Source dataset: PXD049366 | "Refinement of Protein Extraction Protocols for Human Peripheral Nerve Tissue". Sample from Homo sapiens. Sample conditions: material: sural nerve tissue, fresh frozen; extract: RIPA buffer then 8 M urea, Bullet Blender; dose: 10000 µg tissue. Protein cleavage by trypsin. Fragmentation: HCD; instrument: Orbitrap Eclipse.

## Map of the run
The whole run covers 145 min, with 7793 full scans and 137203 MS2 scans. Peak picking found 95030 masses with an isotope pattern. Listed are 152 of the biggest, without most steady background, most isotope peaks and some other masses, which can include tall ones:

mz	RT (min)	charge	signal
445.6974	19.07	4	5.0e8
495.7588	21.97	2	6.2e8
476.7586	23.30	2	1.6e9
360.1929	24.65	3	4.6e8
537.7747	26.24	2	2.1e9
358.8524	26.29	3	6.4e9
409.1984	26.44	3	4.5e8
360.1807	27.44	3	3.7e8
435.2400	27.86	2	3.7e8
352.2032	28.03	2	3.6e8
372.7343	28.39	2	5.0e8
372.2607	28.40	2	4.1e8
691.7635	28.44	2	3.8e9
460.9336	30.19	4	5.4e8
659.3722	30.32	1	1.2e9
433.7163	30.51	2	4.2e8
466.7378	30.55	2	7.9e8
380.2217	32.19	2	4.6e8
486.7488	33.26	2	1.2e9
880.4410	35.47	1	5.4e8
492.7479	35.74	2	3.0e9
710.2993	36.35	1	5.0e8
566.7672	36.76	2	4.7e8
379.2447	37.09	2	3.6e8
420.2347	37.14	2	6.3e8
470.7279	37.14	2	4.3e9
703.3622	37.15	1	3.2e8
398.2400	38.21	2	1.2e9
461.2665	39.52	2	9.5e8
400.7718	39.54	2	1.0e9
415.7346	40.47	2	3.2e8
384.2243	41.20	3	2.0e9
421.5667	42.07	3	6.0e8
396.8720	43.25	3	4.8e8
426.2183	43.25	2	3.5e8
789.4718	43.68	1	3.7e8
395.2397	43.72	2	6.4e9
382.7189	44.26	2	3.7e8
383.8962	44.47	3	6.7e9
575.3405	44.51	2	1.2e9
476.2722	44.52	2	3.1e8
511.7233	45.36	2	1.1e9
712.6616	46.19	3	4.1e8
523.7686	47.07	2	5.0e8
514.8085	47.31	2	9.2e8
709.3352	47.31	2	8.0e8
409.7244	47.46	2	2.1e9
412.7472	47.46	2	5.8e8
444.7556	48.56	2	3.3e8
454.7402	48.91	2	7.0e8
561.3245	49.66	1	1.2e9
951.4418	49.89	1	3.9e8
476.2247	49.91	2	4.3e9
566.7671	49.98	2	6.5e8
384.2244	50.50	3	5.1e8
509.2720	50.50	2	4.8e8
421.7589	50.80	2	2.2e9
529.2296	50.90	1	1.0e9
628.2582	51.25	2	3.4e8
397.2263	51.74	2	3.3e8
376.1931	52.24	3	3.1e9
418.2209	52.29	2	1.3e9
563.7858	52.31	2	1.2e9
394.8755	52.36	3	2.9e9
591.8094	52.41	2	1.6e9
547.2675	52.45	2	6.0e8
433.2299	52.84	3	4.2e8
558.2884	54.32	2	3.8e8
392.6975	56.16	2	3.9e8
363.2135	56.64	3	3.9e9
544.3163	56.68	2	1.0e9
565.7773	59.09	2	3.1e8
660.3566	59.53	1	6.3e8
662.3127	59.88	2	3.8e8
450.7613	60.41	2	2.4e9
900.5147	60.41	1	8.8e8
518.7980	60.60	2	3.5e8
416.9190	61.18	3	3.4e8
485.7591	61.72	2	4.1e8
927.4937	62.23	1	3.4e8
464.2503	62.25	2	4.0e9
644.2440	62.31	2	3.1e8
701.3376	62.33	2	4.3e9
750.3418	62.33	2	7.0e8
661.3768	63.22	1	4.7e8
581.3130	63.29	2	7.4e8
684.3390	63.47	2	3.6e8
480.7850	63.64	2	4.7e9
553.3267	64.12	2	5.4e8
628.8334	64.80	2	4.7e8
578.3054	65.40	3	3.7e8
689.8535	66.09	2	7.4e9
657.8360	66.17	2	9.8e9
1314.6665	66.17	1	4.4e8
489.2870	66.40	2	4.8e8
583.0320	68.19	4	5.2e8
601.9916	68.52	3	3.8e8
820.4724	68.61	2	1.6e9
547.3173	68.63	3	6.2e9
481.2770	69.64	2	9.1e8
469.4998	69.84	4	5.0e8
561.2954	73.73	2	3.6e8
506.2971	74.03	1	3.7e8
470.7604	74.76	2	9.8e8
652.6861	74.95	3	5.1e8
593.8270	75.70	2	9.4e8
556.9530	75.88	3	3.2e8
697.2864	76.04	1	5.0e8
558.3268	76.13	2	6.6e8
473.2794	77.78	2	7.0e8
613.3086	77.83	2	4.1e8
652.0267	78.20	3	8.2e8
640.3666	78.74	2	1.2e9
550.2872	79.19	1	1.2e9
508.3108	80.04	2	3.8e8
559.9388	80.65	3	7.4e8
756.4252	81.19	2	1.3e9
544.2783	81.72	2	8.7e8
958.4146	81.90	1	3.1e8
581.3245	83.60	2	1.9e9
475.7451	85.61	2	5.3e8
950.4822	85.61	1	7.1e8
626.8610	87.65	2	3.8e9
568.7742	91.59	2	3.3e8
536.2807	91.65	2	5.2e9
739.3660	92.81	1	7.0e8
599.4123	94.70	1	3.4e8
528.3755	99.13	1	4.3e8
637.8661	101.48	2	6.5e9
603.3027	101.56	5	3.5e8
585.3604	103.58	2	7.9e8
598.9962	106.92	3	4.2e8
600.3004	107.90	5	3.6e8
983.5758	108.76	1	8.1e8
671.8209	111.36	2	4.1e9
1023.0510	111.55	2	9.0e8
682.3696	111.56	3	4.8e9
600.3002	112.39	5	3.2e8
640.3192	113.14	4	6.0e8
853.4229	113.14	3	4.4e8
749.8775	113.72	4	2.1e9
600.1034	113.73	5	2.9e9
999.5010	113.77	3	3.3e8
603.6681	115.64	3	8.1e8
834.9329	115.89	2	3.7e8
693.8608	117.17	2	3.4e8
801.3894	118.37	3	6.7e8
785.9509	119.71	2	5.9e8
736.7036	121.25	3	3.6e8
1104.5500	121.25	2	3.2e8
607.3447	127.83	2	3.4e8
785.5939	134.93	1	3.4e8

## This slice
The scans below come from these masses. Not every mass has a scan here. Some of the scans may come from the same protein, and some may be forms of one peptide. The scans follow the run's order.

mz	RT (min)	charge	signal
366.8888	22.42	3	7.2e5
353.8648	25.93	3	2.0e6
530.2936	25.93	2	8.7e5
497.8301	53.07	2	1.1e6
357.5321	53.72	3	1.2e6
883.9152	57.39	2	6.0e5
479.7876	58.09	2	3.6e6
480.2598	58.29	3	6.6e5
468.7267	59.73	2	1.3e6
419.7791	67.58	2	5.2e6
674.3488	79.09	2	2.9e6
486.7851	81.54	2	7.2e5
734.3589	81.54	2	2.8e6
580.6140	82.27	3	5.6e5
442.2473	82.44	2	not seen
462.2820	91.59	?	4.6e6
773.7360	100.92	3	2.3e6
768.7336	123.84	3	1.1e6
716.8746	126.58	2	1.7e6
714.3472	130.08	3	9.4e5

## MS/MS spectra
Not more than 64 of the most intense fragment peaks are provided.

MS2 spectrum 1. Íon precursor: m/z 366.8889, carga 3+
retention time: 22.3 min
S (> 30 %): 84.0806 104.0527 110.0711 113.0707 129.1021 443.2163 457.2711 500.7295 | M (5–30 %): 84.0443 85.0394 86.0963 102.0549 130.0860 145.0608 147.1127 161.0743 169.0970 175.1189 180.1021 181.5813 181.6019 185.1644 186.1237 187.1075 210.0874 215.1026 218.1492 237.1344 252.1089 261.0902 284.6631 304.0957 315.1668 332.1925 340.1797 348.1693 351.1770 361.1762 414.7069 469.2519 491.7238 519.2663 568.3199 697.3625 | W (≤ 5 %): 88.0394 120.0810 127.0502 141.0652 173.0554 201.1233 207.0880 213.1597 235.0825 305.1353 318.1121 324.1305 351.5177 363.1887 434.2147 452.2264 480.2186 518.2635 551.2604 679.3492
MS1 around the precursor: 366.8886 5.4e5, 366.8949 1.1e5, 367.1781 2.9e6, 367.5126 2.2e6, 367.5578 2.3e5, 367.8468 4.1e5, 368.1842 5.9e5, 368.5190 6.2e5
Rank 1: GKPDKIEALK
Conf.: 0.60
Annotated peaks:
84.0443	E-H2O immonium
84.0806	K-NH3 immonium
86.0963	L/I immonium
88.0394	D immonium
102.0549	E immonium
129.1021	y1-H2O+
130.0860	y1-NH3+
147.1127	y1+
169.0970	b2-NH3+
186.1237	b2+
457.2711	y8++

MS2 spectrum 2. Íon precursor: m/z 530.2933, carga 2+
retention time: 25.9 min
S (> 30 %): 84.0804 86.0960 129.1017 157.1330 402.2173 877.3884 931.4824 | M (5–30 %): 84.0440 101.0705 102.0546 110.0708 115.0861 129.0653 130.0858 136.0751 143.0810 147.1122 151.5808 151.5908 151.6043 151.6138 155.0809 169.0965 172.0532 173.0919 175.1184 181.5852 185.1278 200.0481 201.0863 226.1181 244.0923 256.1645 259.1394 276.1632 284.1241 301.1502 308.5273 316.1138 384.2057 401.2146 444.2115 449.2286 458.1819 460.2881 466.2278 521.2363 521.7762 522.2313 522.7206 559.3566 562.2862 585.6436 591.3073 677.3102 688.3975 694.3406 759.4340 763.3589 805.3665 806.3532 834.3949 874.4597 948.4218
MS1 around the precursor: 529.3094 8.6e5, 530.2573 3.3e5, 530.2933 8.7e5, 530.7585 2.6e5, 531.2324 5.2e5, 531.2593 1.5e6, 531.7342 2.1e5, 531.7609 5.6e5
Rank 1: KGDAEVAITR
Conf.: 0.99
Annotated peaks:
84.0440	E-H2O immonium
84.0804	K-NH3 immonium
86.0960	L/I immonium
102.0546	E immonium
169.0965	b2-NH3+
175.1184	y1+
244.0923	int(GDA)
259.1394	y2-NH3+
276.1632	y2+
284.1241	b3-NH3+
301.1502	b3+
316.1138	int(DAE)
460.2881	y4+
521.7762	prec-NH3++
559.3566	y5+
688.3975	y6+
759.4340	y7+
874.4597	y8+
931.4824	y9+
Likely also present: LAAEDATNEK (2+, m/z 531.26): y1+ 147.1122, b2+ 185.1278, b3+ 256.1645, y5+ 562.2862, y6+ 677.3102, y7+ 806.3532, y8+ 877.3884, y9+ 948.4218

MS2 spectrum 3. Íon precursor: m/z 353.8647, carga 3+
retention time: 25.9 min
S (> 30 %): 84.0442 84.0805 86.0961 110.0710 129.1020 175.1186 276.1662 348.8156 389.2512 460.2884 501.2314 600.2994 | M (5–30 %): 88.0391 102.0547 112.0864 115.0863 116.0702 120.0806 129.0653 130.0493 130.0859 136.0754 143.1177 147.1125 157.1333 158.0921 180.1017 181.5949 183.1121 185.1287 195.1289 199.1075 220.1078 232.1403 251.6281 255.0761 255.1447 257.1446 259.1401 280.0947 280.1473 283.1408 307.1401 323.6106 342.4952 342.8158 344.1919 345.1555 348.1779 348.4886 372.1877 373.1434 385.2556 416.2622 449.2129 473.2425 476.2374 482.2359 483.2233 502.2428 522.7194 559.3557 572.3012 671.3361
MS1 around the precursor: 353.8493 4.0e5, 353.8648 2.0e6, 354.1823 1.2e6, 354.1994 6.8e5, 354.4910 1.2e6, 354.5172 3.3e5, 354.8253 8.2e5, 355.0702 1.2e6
The same neutral mass as scan 2, at another charge and at about the same time. The peaks in common include scan 2's y1+, y2+, y4+ and y5+.
Rank 1: KGDAEVAITR
Conf.: 0.99
Annotated peaks:
84.0442	E-H2O immonium
84.0805	K-NH3 immonium
86.0961	L/I immonium
88.0391	D immonium
102.0547	E immonium
112.0864	R-NH3 immonium
158.0921	y1-NH3+
175.1186	y1+
195.1289	y3++
259.1401	y2-NH3+
276.1662	y2+
283.1408	b3-H2O+
344.1919	a4+
372.1877	b4+
389.2512	y3+
460.2884	y4+
483.2233	b5-H2O+
501.2314	b5+
559.3557	y5+
572.3012	a6+
600.2994	b6+
671.3361	b7+

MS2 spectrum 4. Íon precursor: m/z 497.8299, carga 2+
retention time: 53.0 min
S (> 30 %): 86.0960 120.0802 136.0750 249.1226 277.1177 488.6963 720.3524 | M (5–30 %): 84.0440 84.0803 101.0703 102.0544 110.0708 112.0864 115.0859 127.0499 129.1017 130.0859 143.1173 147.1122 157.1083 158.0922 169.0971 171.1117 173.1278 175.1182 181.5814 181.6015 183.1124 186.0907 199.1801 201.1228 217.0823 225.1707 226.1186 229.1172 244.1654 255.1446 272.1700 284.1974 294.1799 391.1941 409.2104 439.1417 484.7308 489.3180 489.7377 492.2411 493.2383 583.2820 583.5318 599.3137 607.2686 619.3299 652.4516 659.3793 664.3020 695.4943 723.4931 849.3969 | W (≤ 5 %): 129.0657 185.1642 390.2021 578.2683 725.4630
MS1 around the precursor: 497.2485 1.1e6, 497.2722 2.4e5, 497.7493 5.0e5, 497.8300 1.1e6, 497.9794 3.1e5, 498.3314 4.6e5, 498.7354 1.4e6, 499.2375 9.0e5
Rank 1: RLLLVGAPR
Conf.: 0.90
Annotated peaks:
86.0960	L/I immonium
112.0864	R-NH3 immonium
157.1083	y1-H2O+
158.0922	y1-NH3+
175.1182	y1+
255.1446	y2-NH3+
272.1700	y2+
489.3180	prec-NH3++
652.4516	b6+
695.4943	a7+
723.4931	b7+
725.4630	y7+

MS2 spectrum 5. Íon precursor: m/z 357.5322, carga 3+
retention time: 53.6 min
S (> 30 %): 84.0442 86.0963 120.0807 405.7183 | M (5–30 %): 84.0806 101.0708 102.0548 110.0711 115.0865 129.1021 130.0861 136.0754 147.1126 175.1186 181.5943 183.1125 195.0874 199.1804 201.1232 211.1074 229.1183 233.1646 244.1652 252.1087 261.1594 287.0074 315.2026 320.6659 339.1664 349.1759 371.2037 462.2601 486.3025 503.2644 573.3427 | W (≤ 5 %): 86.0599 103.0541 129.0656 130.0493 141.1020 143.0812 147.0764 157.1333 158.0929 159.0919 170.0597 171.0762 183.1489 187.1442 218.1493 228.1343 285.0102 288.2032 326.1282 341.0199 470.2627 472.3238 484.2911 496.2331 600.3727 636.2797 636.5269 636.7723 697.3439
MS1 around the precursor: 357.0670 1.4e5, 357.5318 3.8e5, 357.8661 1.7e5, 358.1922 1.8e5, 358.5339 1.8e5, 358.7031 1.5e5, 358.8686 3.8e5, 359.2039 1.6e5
Rank 1: FLLGHGMPAK
Conf.: 0.99
Annotated peaks:
84.0806	K-NH3 immonium
86.0963	L/I immonium
110.0711	H immonium
120.0807	F immonium
129.1021	y1-H2O+
130.0861	y1-NH3+
147.1126	y1+
195.0874	int(GH)
201.1232	y2-NH3+
218.1493	y2+
233.1646	a2+
252.1087	int(GHG)
261.1594	b2+
315.2026	y3+
320.6659	y6++
326.1282	int(HGM)
349.1759	y7++
405.7183	y8++
462.2601	y9++
503.2644	y5+
697.3439	y7+

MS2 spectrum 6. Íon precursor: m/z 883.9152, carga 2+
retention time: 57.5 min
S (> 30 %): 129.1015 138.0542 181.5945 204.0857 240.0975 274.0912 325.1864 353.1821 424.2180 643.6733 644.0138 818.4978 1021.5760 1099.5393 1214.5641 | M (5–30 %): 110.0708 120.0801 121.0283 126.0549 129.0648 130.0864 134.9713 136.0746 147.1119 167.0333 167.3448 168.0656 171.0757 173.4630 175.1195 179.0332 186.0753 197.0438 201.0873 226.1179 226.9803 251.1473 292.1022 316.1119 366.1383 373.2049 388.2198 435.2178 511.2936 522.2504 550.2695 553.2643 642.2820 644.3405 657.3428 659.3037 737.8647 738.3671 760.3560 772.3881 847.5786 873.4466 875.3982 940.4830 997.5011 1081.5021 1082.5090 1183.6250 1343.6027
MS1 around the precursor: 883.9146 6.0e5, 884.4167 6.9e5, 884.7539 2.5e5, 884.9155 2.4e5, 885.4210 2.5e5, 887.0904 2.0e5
Rank 1: [Gln->pyro-Glu]-QQIAEDPELTHSSSNK
Conf.: 0.99
Annotated peaks:
110.0708	H immonium
129.1015	y1-H2O+
130.0864	y1-NH3+
147.1119	y1+
240.0975	b2+
316.1119	int(AED)
325.1864	a3+
353.1821	b3+
424.2180	b4+
435.2178	y4+
522.2504	y5+
550.2695	y10++
553.2643	b5+
642.2820	y6-NH3+
659.3037	y6+
760.3560	y7+
873.4466	y8+
875.3982	prec-NH3++
1082.5090	y10-NH3+
1099.5393	y10+
1214.5641	y11+
1343.6027	y12+

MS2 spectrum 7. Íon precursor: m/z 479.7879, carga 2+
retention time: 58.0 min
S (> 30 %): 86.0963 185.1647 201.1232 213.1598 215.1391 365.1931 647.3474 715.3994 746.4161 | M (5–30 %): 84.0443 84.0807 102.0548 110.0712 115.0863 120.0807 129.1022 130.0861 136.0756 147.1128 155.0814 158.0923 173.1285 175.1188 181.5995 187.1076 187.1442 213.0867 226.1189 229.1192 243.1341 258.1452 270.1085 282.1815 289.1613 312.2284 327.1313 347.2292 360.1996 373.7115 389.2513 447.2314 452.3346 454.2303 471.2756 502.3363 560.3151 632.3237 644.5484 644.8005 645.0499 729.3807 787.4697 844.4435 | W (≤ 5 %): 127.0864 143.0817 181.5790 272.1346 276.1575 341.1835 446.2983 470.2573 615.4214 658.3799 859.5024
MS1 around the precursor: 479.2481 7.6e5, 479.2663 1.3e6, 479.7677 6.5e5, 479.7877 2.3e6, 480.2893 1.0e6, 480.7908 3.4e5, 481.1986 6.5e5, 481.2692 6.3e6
Rank 1: VLVSLSAGGR
Conf.: 0.99
Annotated peaks:
86.0963	L/I immonium
158.0923	y1-NH3+
173.1285	int(SL-CO)
175.1188	y1+
185.1647	a2+
187.1076	int(VS)
201.1232	int(SL)
213.1598	b2+
272.1346	y3-NH3+
289.1613	y3+
312.2284	b3+
360.1996	y4+
373.7115	y8++
447.2314	y5+
471.2756	prec-NH3++
560.3151	y6+
647.3474	y7+
746.4161	y8+
859.5024	y9+
Likely also present: LEGPDVSLK (2+, m/z 479.27): y1+ 147.1128, b2+ 243.1341, y3+ 347.2292, y4+ 446.2983, y6+ 658.3799, y7+ 715.3994, y8+ 844.4435

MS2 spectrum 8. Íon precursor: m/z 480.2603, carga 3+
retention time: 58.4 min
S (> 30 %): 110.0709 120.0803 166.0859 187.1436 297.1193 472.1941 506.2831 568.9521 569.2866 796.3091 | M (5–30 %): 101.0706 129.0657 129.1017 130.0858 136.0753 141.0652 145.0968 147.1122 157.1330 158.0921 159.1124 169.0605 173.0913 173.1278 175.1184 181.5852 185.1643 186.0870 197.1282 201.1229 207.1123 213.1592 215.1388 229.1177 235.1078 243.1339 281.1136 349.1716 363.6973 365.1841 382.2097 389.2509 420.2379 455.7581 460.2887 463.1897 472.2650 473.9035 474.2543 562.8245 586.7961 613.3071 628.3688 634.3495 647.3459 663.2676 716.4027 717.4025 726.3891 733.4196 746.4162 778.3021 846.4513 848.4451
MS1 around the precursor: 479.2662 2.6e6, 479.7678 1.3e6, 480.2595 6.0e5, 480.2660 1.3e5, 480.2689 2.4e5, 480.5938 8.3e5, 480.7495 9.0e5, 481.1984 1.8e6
Rank 1: EGQITAILGHSGAGK
Conf.: 0.80
Lower-ranked matches: EGQITALLGHSGAGK [0.15]
Leucine and isoleucine cannot be told apart here.
Annotated peaks, taking the likeliest candidate:
101.0706	Q immonium
110.0709	H immonium
129.1017	y1-H2O+
130.0858	y1-NH3+
147.1122	y1+
169.0605	b2-H2O+
186.0870	int(GAG)
297.1193	b3-H2O+
363.6973	y8++
420.2379	y9++
455.7581	y10++
474.2543	prec-H2O+++
506.2831	y11++
562.8245	y12++
613.3071	y7+
726.3891	y8+

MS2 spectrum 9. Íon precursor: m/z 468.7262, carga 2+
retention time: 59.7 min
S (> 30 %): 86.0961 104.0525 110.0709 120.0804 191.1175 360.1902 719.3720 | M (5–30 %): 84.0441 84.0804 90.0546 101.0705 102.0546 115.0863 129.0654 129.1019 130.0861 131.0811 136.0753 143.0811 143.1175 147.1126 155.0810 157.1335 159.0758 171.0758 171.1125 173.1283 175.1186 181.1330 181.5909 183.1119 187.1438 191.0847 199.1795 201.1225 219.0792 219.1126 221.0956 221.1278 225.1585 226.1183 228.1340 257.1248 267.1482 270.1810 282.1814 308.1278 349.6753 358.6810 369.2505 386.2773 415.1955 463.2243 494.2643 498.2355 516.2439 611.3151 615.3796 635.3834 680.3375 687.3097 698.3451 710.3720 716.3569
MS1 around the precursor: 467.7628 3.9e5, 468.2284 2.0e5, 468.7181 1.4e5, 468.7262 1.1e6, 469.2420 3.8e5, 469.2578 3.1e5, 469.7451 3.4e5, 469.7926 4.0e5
Rank 1: AGAGSATLSMA
Conf.: 0.99
Annotated peaks:
86.0961	L/I immonium
90.0546	y1+
101.0705	a2+
104.0525	M immonium
129.0654	b2+
221.0956	y2+
257.1248	b4+
308.1278	y3+
415.1955	b6+
498.2355	b7-H2O+
516.2439	b7+
611.3151	b8-H2O+
680.3375	y7+
698.3451	b9-H2O+
716.3569	b9+

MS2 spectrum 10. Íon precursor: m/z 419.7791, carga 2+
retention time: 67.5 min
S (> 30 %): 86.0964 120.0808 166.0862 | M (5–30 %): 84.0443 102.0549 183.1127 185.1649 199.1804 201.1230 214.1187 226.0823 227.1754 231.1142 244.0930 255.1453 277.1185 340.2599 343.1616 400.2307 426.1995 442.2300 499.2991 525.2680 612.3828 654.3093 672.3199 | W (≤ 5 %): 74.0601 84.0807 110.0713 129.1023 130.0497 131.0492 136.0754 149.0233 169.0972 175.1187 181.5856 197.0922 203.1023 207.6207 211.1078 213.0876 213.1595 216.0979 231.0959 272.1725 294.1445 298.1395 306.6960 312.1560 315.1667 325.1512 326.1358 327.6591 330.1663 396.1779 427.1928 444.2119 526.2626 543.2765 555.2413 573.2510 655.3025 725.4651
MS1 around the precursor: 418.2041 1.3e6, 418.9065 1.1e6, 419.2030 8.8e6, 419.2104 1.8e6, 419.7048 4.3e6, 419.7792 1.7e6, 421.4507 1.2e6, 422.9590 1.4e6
Compared with scan 4, this peptide measures about 156.10 Da lighter. The peaks in common include that scan's y1+, y2+ and y7+.
Rank 1: LLLVGAPR
Conf.: 0.99
Annotated peaks:
86.0964	L/I immonium
175.1187	y1+
199.1804	a2+
227.1754	b2+
255.1453	y2-NH3+
272.1725	y2+
306.6960	y6++
340.2599	b3+
400.2307	y4+
499.2991	y5+
612.3828	y6+
725.4651	y7+

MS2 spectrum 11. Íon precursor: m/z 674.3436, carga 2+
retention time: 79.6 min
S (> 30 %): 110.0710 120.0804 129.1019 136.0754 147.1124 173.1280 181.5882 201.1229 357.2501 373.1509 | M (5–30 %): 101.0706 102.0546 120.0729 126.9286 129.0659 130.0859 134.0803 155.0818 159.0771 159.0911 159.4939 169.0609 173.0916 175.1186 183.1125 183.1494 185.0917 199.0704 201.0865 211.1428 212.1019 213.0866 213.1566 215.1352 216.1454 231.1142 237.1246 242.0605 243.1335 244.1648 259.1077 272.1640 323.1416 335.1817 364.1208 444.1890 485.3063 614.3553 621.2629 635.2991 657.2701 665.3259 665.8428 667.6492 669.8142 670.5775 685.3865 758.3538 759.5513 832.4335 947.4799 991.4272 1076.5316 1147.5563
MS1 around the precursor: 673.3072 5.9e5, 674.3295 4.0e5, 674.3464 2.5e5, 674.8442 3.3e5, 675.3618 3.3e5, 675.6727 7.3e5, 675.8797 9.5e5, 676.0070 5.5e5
Rank 1: SLAEDFAEQPIK
Conf.: 0.99
Annotated peaks:
101.0706	Q immonium
102.0546	E immonium
120.0804	F immonium
129.1019	y1-H2O+
130.0859	y1-NH3+
147.1124	y1+
173.0916	int(AE-CO)
173.1280	a2+
183.1125	b2-H2O+
183.1494	int(PI-CO)
201.0865	int(AE)
201.1229	b2+
211.1428	int(PI)
244.1648	a3+
272.1640	b3+
357.2501	y3+
485.3063	y4+
614.3553	y5+
665.3259	prec-H2O++
665.8428	prec-NH3++
685.3865	y6+
947.4799	y8+
991.4272	b9+
1076.5316	y9+
1147.5563	y10+

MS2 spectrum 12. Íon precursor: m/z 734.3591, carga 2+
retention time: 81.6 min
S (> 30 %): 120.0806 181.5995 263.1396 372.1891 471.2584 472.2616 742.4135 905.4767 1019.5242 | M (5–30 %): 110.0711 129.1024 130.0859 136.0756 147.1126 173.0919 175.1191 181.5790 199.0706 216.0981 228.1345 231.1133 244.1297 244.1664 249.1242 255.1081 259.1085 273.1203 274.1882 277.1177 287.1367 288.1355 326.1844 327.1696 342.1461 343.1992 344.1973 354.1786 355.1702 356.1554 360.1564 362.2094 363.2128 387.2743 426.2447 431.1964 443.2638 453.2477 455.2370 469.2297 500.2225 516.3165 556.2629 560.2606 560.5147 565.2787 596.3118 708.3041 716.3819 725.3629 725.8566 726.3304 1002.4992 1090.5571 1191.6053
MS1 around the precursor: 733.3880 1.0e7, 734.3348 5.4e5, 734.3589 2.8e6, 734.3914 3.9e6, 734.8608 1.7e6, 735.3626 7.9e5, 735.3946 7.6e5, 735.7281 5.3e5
Rank 1: EFTANYPEEIVR
Conf.: 0.99
Annotated peaks:
120.0806	F immonium
136.0756	Y immonium
175.1191	y1+
249.1242	a2+
259.1085	b2-H2O+
274.1882	y2+
277.1177	b2+
287.1367	int(TAN)
360.1564	b3-H2O+
387.2743	y3+
431.1964	b4-H2O+
453.2477	y7++
469.2297	int(PEEI)
516.3165	y4+
596.3118	y10++
708.3041	b6-H2O+
725.3629	prec-H2O++
725.8566	prec-NH3++
742.4135	y6+
905.4767	y7+
1002.4992	y8-NH3+
1019.5242	y8+
1090.5571	y9+
1191.6053	y10+

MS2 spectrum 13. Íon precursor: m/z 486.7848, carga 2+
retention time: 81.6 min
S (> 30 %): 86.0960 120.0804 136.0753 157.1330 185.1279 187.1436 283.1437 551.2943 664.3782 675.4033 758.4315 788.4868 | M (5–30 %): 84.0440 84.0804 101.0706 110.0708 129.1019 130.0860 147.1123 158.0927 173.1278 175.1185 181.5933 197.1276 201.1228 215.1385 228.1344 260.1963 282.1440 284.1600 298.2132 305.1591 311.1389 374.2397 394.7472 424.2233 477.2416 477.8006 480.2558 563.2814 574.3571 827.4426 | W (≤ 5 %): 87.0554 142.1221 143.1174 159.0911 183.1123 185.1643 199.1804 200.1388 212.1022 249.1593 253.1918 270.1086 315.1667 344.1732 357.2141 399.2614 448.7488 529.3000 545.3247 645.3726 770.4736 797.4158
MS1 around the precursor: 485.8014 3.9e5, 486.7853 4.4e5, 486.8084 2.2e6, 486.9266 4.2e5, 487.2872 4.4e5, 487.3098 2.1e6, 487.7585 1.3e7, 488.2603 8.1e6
Rank 1: TIGGVALWR
Conf.: 0.90
Annotated peaks:
86.0960	L/I immonium
158.0927	y1-NH3+
159.0911	W immonium
175.1185	y1+
187.1436	a2+
197.1276	b2-H2O+
215.1385	b2+
228.1344	int(IGG)
344.1732	y2-NH3+
545.3247	y4+
758.4315	y7+

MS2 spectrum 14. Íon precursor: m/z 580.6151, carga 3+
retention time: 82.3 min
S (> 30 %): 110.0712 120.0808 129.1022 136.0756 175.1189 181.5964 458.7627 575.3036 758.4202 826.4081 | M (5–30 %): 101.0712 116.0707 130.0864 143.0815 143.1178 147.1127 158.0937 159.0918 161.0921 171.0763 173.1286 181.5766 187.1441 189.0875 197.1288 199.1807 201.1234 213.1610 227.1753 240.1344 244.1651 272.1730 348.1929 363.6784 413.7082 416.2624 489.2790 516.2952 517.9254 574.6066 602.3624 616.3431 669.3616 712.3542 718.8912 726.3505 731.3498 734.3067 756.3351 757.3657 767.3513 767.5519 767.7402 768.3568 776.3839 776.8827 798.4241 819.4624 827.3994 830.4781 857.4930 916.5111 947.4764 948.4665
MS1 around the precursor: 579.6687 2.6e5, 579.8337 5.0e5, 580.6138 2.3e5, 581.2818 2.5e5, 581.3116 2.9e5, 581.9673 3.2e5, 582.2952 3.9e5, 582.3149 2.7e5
Rank 1: STQFMDEADILADRK
Conf.: 0.75
Annotated peaks:
101.0712	Q immonium
120.0808	F immonium
129.1022	y1-H2O+
130.0864	y1-NH3+
147.1127	y1+
161.0921	a2+
171.0763	b2-H2O+
189.0875	b2+
489.2790	y4+
517.9254	y13+++
574.6066	prec-H2O+++
602.3624	y5+
712.3542	y12++
776.3839	y13++
776.8827	y13++ iso1
830.4781	y7+

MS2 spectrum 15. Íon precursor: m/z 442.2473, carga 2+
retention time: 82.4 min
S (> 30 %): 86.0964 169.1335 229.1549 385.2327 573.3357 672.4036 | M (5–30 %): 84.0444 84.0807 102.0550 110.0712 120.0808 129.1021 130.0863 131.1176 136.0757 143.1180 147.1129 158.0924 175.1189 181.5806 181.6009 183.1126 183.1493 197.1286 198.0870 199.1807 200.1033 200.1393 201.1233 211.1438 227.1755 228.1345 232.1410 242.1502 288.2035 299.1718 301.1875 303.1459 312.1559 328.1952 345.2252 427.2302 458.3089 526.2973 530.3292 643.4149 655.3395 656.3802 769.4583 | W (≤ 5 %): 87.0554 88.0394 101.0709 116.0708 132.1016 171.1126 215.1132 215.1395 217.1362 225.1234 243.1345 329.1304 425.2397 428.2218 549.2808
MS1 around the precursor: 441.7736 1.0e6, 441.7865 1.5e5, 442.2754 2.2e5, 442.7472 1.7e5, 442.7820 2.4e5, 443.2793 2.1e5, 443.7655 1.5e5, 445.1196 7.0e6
Rank 1: NLAQVEPL
Conf.: 0.99
Annotated peaks:
84.0444	E-H2O immonium
86.0964	L/I immonium
87.0554	a1+
101.0709	Q immonium
102.0550	E immonium
132.1016	y1+
200.1393	a2+
211.1438	y2-H2O+
228.1345	b2+
229.1549	y2+
299.1718	b3+
427.2302	b4+
526.2973	b5+
655.3395	b6+

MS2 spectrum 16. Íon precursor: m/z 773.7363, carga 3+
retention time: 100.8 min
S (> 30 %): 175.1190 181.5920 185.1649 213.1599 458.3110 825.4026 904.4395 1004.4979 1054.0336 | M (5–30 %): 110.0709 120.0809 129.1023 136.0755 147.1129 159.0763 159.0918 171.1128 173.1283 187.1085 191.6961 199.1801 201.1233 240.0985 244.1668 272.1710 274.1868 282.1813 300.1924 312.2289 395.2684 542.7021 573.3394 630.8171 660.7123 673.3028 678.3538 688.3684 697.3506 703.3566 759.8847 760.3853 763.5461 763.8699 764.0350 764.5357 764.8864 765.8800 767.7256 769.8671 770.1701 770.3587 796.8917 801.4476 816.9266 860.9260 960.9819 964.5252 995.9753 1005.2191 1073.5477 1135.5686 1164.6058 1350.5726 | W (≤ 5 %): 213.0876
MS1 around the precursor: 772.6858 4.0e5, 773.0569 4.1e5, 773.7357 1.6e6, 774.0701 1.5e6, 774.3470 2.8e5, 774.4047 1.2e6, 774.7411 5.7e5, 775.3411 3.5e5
Compared with scan 7, the neutral mass is about 1360.63 Da heavier. Shared peaks include scan 7's b2+, b3+ and y1+. Moved by the same mass, divided by the ion's charge: scan 7's y8++ to 1054.0336 (y20++ here).
Rank 1: VLVSLSAGGRDEGNYLDDALVR
Conf.: 0.99
Annotated peaks:
136.0755	Y immonium
159.0763	int(SA)
173.1283	int(SL-CO)
175.1190	y1+
185.1649	a2+
187.1085	int(VS)
201.1233	int(SL)
213.1599	b2+
274.1868	y2+
282.1813	int(LVS-H2O)
300.1924	int(LVS)
312.2289	b3+
458.3110	y4+
573.3394	y5+
678.3538	b14++
688.3684	y6+
759.8847	b15++
760.3853	b15++ iso1
767.7256	prec-H2O+++
796.8917	y14++
801.4476	y7+
825.4026	y15++
860.9260	y16++
904.4395	y17++
960.9819	y18++
964.5252	y8+
995.9753	y19-NH3++
1004.4979	y19++
1054.0336	y20++
1135.5686	y10+

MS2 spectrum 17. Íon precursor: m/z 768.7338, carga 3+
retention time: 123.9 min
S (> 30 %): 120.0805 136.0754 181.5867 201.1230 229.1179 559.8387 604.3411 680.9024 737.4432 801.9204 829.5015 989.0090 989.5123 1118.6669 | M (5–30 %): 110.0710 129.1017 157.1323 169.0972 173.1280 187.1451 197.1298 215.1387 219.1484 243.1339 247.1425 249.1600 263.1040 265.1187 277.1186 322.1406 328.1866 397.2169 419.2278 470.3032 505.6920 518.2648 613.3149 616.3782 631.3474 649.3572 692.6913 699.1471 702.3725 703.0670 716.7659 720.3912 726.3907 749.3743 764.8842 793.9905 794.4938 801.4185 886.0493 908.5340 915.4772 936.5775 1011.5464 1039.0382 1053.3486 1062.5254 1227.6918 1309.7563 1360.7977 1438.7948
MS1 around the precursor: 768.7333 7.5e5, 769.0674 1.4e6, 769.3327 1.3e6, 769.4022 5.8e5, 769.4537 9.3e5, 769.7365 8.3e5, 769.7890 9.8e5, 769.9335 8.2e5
Rank 1: DLVFDIYEGQITAILGHSGAGK
Conf.: 0.90
Annotated peaks:
110.0710	H immonium
120.0805	F immonium
129.1017	y1-H2O+
136.0754	Y immonium
201.1230	a2+
229.1179	b2+
328.1866	b3+
419.2278	y5+
613.3149	y7+
726.3907	y8+
801.4185	y16++
801.9204	y16++ iso1
915.4772	y18++
989.0090	y19++
989.5123	y19++ iso1
1011.5464	y11+

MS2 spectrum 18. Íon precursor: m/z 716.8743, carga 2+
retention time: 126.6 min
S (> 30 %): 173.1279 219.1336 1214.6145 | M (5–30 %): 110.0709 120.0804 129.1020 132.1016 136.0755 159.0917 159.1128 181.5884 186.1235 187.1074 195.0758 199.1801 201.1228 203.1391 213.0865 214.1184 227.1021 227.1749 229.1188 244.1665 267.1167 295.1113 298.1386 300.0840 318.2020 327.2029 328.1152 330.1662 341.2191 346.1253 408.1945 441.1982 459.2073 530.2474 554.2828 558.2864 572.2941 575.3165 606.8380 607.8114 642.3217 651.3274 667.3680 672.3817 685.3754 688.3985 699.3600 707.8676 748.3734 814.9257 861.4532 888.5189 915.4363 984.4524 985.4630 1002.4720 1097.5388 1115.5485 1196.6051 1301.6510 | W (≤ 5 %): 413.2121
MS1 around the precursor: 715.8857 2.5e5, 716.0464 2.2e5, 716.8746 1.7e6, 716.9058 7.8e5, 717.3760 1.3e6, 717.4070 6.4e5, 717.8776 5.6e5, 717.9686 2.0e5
Rank 1: ETDLLLDDSLVSI
Conf.: 0.99
Annotated peaks:
132.1016	y1+
159.1128	int(VS-CO)
187.1074	int(VS)
199.1801	int(LL-CO)
201.1228	y2-H2O+
213.0865	b2-H2O+
219.1336	y2+
227.1749	int(LL)
229.1188	int(DL)
318.2020	y3+
328.1152	b3-H2O+
330.1662	int(TDL)
346.1253	b3+
441.1982	b4-H2O+
459.2073	b4+
554.2828	b5-H2O+
572.2941	b5+
667.3680	b6-H2O+
685.3754	b6+
707.8676	prec-H2O++
748.3734	y7+
861.4532	y8+
915.4363	b8+
984.4524	b9-H2O+
985.4630	b9-H2O+ iso1
1002.4720	b9+
1097.5388	b10-H2O+
1115.5485	b10+
1196.6051	b11-H2O+
1214.6145	b11+
1301.6510	b12+

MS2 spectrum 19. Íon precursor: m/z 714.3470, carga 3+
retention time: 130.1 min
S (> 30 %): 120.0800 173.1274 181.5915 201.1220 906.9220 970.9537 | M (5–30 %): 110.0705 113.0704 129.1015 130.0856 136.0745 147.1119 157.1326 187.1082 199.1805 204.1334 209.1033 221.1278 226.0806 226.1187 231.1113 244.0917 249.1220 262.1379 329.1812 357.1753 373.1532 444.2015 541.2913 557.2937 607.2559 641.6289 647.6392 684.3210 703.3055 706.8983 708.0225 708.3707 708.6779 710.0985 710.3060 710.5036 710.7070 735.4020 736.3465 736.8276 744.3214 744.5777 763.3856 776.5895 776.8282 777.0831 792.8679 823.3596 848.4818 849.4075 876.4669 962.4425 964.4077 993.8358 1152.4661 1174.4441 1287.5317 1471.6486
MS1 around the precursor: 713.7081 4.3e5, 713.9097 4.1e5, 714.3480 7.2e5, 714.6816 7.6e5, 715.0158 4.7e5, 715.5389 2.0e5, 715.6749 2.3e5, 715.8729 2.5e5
Rank 1: unidentified

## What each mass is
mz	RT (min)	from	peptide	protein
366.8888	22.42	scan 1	GKPDKIEALK (uncertain)	ABCA8, if the peptide is right
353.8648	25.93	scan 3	KGDAEVAITR	ABCA8
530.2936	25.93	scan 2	KGDAEVAITR	ABCA8
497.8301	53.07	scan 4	RLLLVGAPR	ITGA6
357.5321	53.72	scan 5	FLLGHGMPAK	ABCA8
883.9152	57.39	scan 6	[Gln->pyro-Glu]-QQIAEDPELTHSSSNK	RAB23
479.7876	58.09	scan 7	VLVSLSAGGR	ANXA4
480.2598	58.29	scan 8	EGQITAILGHSGAGK (I or L uncertain)	ABCA8 (or a close relative)
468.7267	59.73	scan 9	AGAGSATLSMA	MDH2
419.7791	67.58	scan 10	LLLVGAPR	ITGA6
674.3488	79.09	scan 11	SLAEDFAEQPIK	HYOU1
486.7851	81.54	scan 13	TIGGVALWR	ABCA8
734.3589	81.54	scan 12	EFTANYPEEIVR	ABCA8
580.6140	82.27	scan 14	STQFMDEADILADRK (uncertain)	ABCA8 (or a close relative), if the peptide is right
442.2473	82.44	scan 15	NLAQVEPL	ABCA8
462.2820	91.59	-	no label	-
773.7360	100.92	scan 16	VLVSLSAGGRDEGNYLDDALVR	ANXA4
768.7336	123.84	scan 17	DLVFDIYEGQITAILGHSGAGK	ABCA8
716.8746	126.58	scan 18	ETDLLLDDSLVSI	PRDX5
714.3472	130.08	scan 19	no label	-

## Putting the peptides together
- Scans 2, 3, 5, 8, 12, 13, 15 and 17: 7 peptides of ABC-type organic anion transporter ABCA8 (ABCA8, O94911). These scans cover residues 115-126, 139-148, 501-522, 834-842, 1391-1400 and 1521-1528 of its 1621 residues. 1 of the peptides could also come from a close relative. Scans 1 and 14 may belong here too.
- Scans 4 and 10: 2 peptides of Integrin alpha-6 (ITGA6, P23229). These scans cover residues 60-68 of its 1130 residues.
- Scans 7 and 16: 2 peptides of Annexin A4 (ANXA4, P09525). These scans cover residues 151-172 of its 319 residues.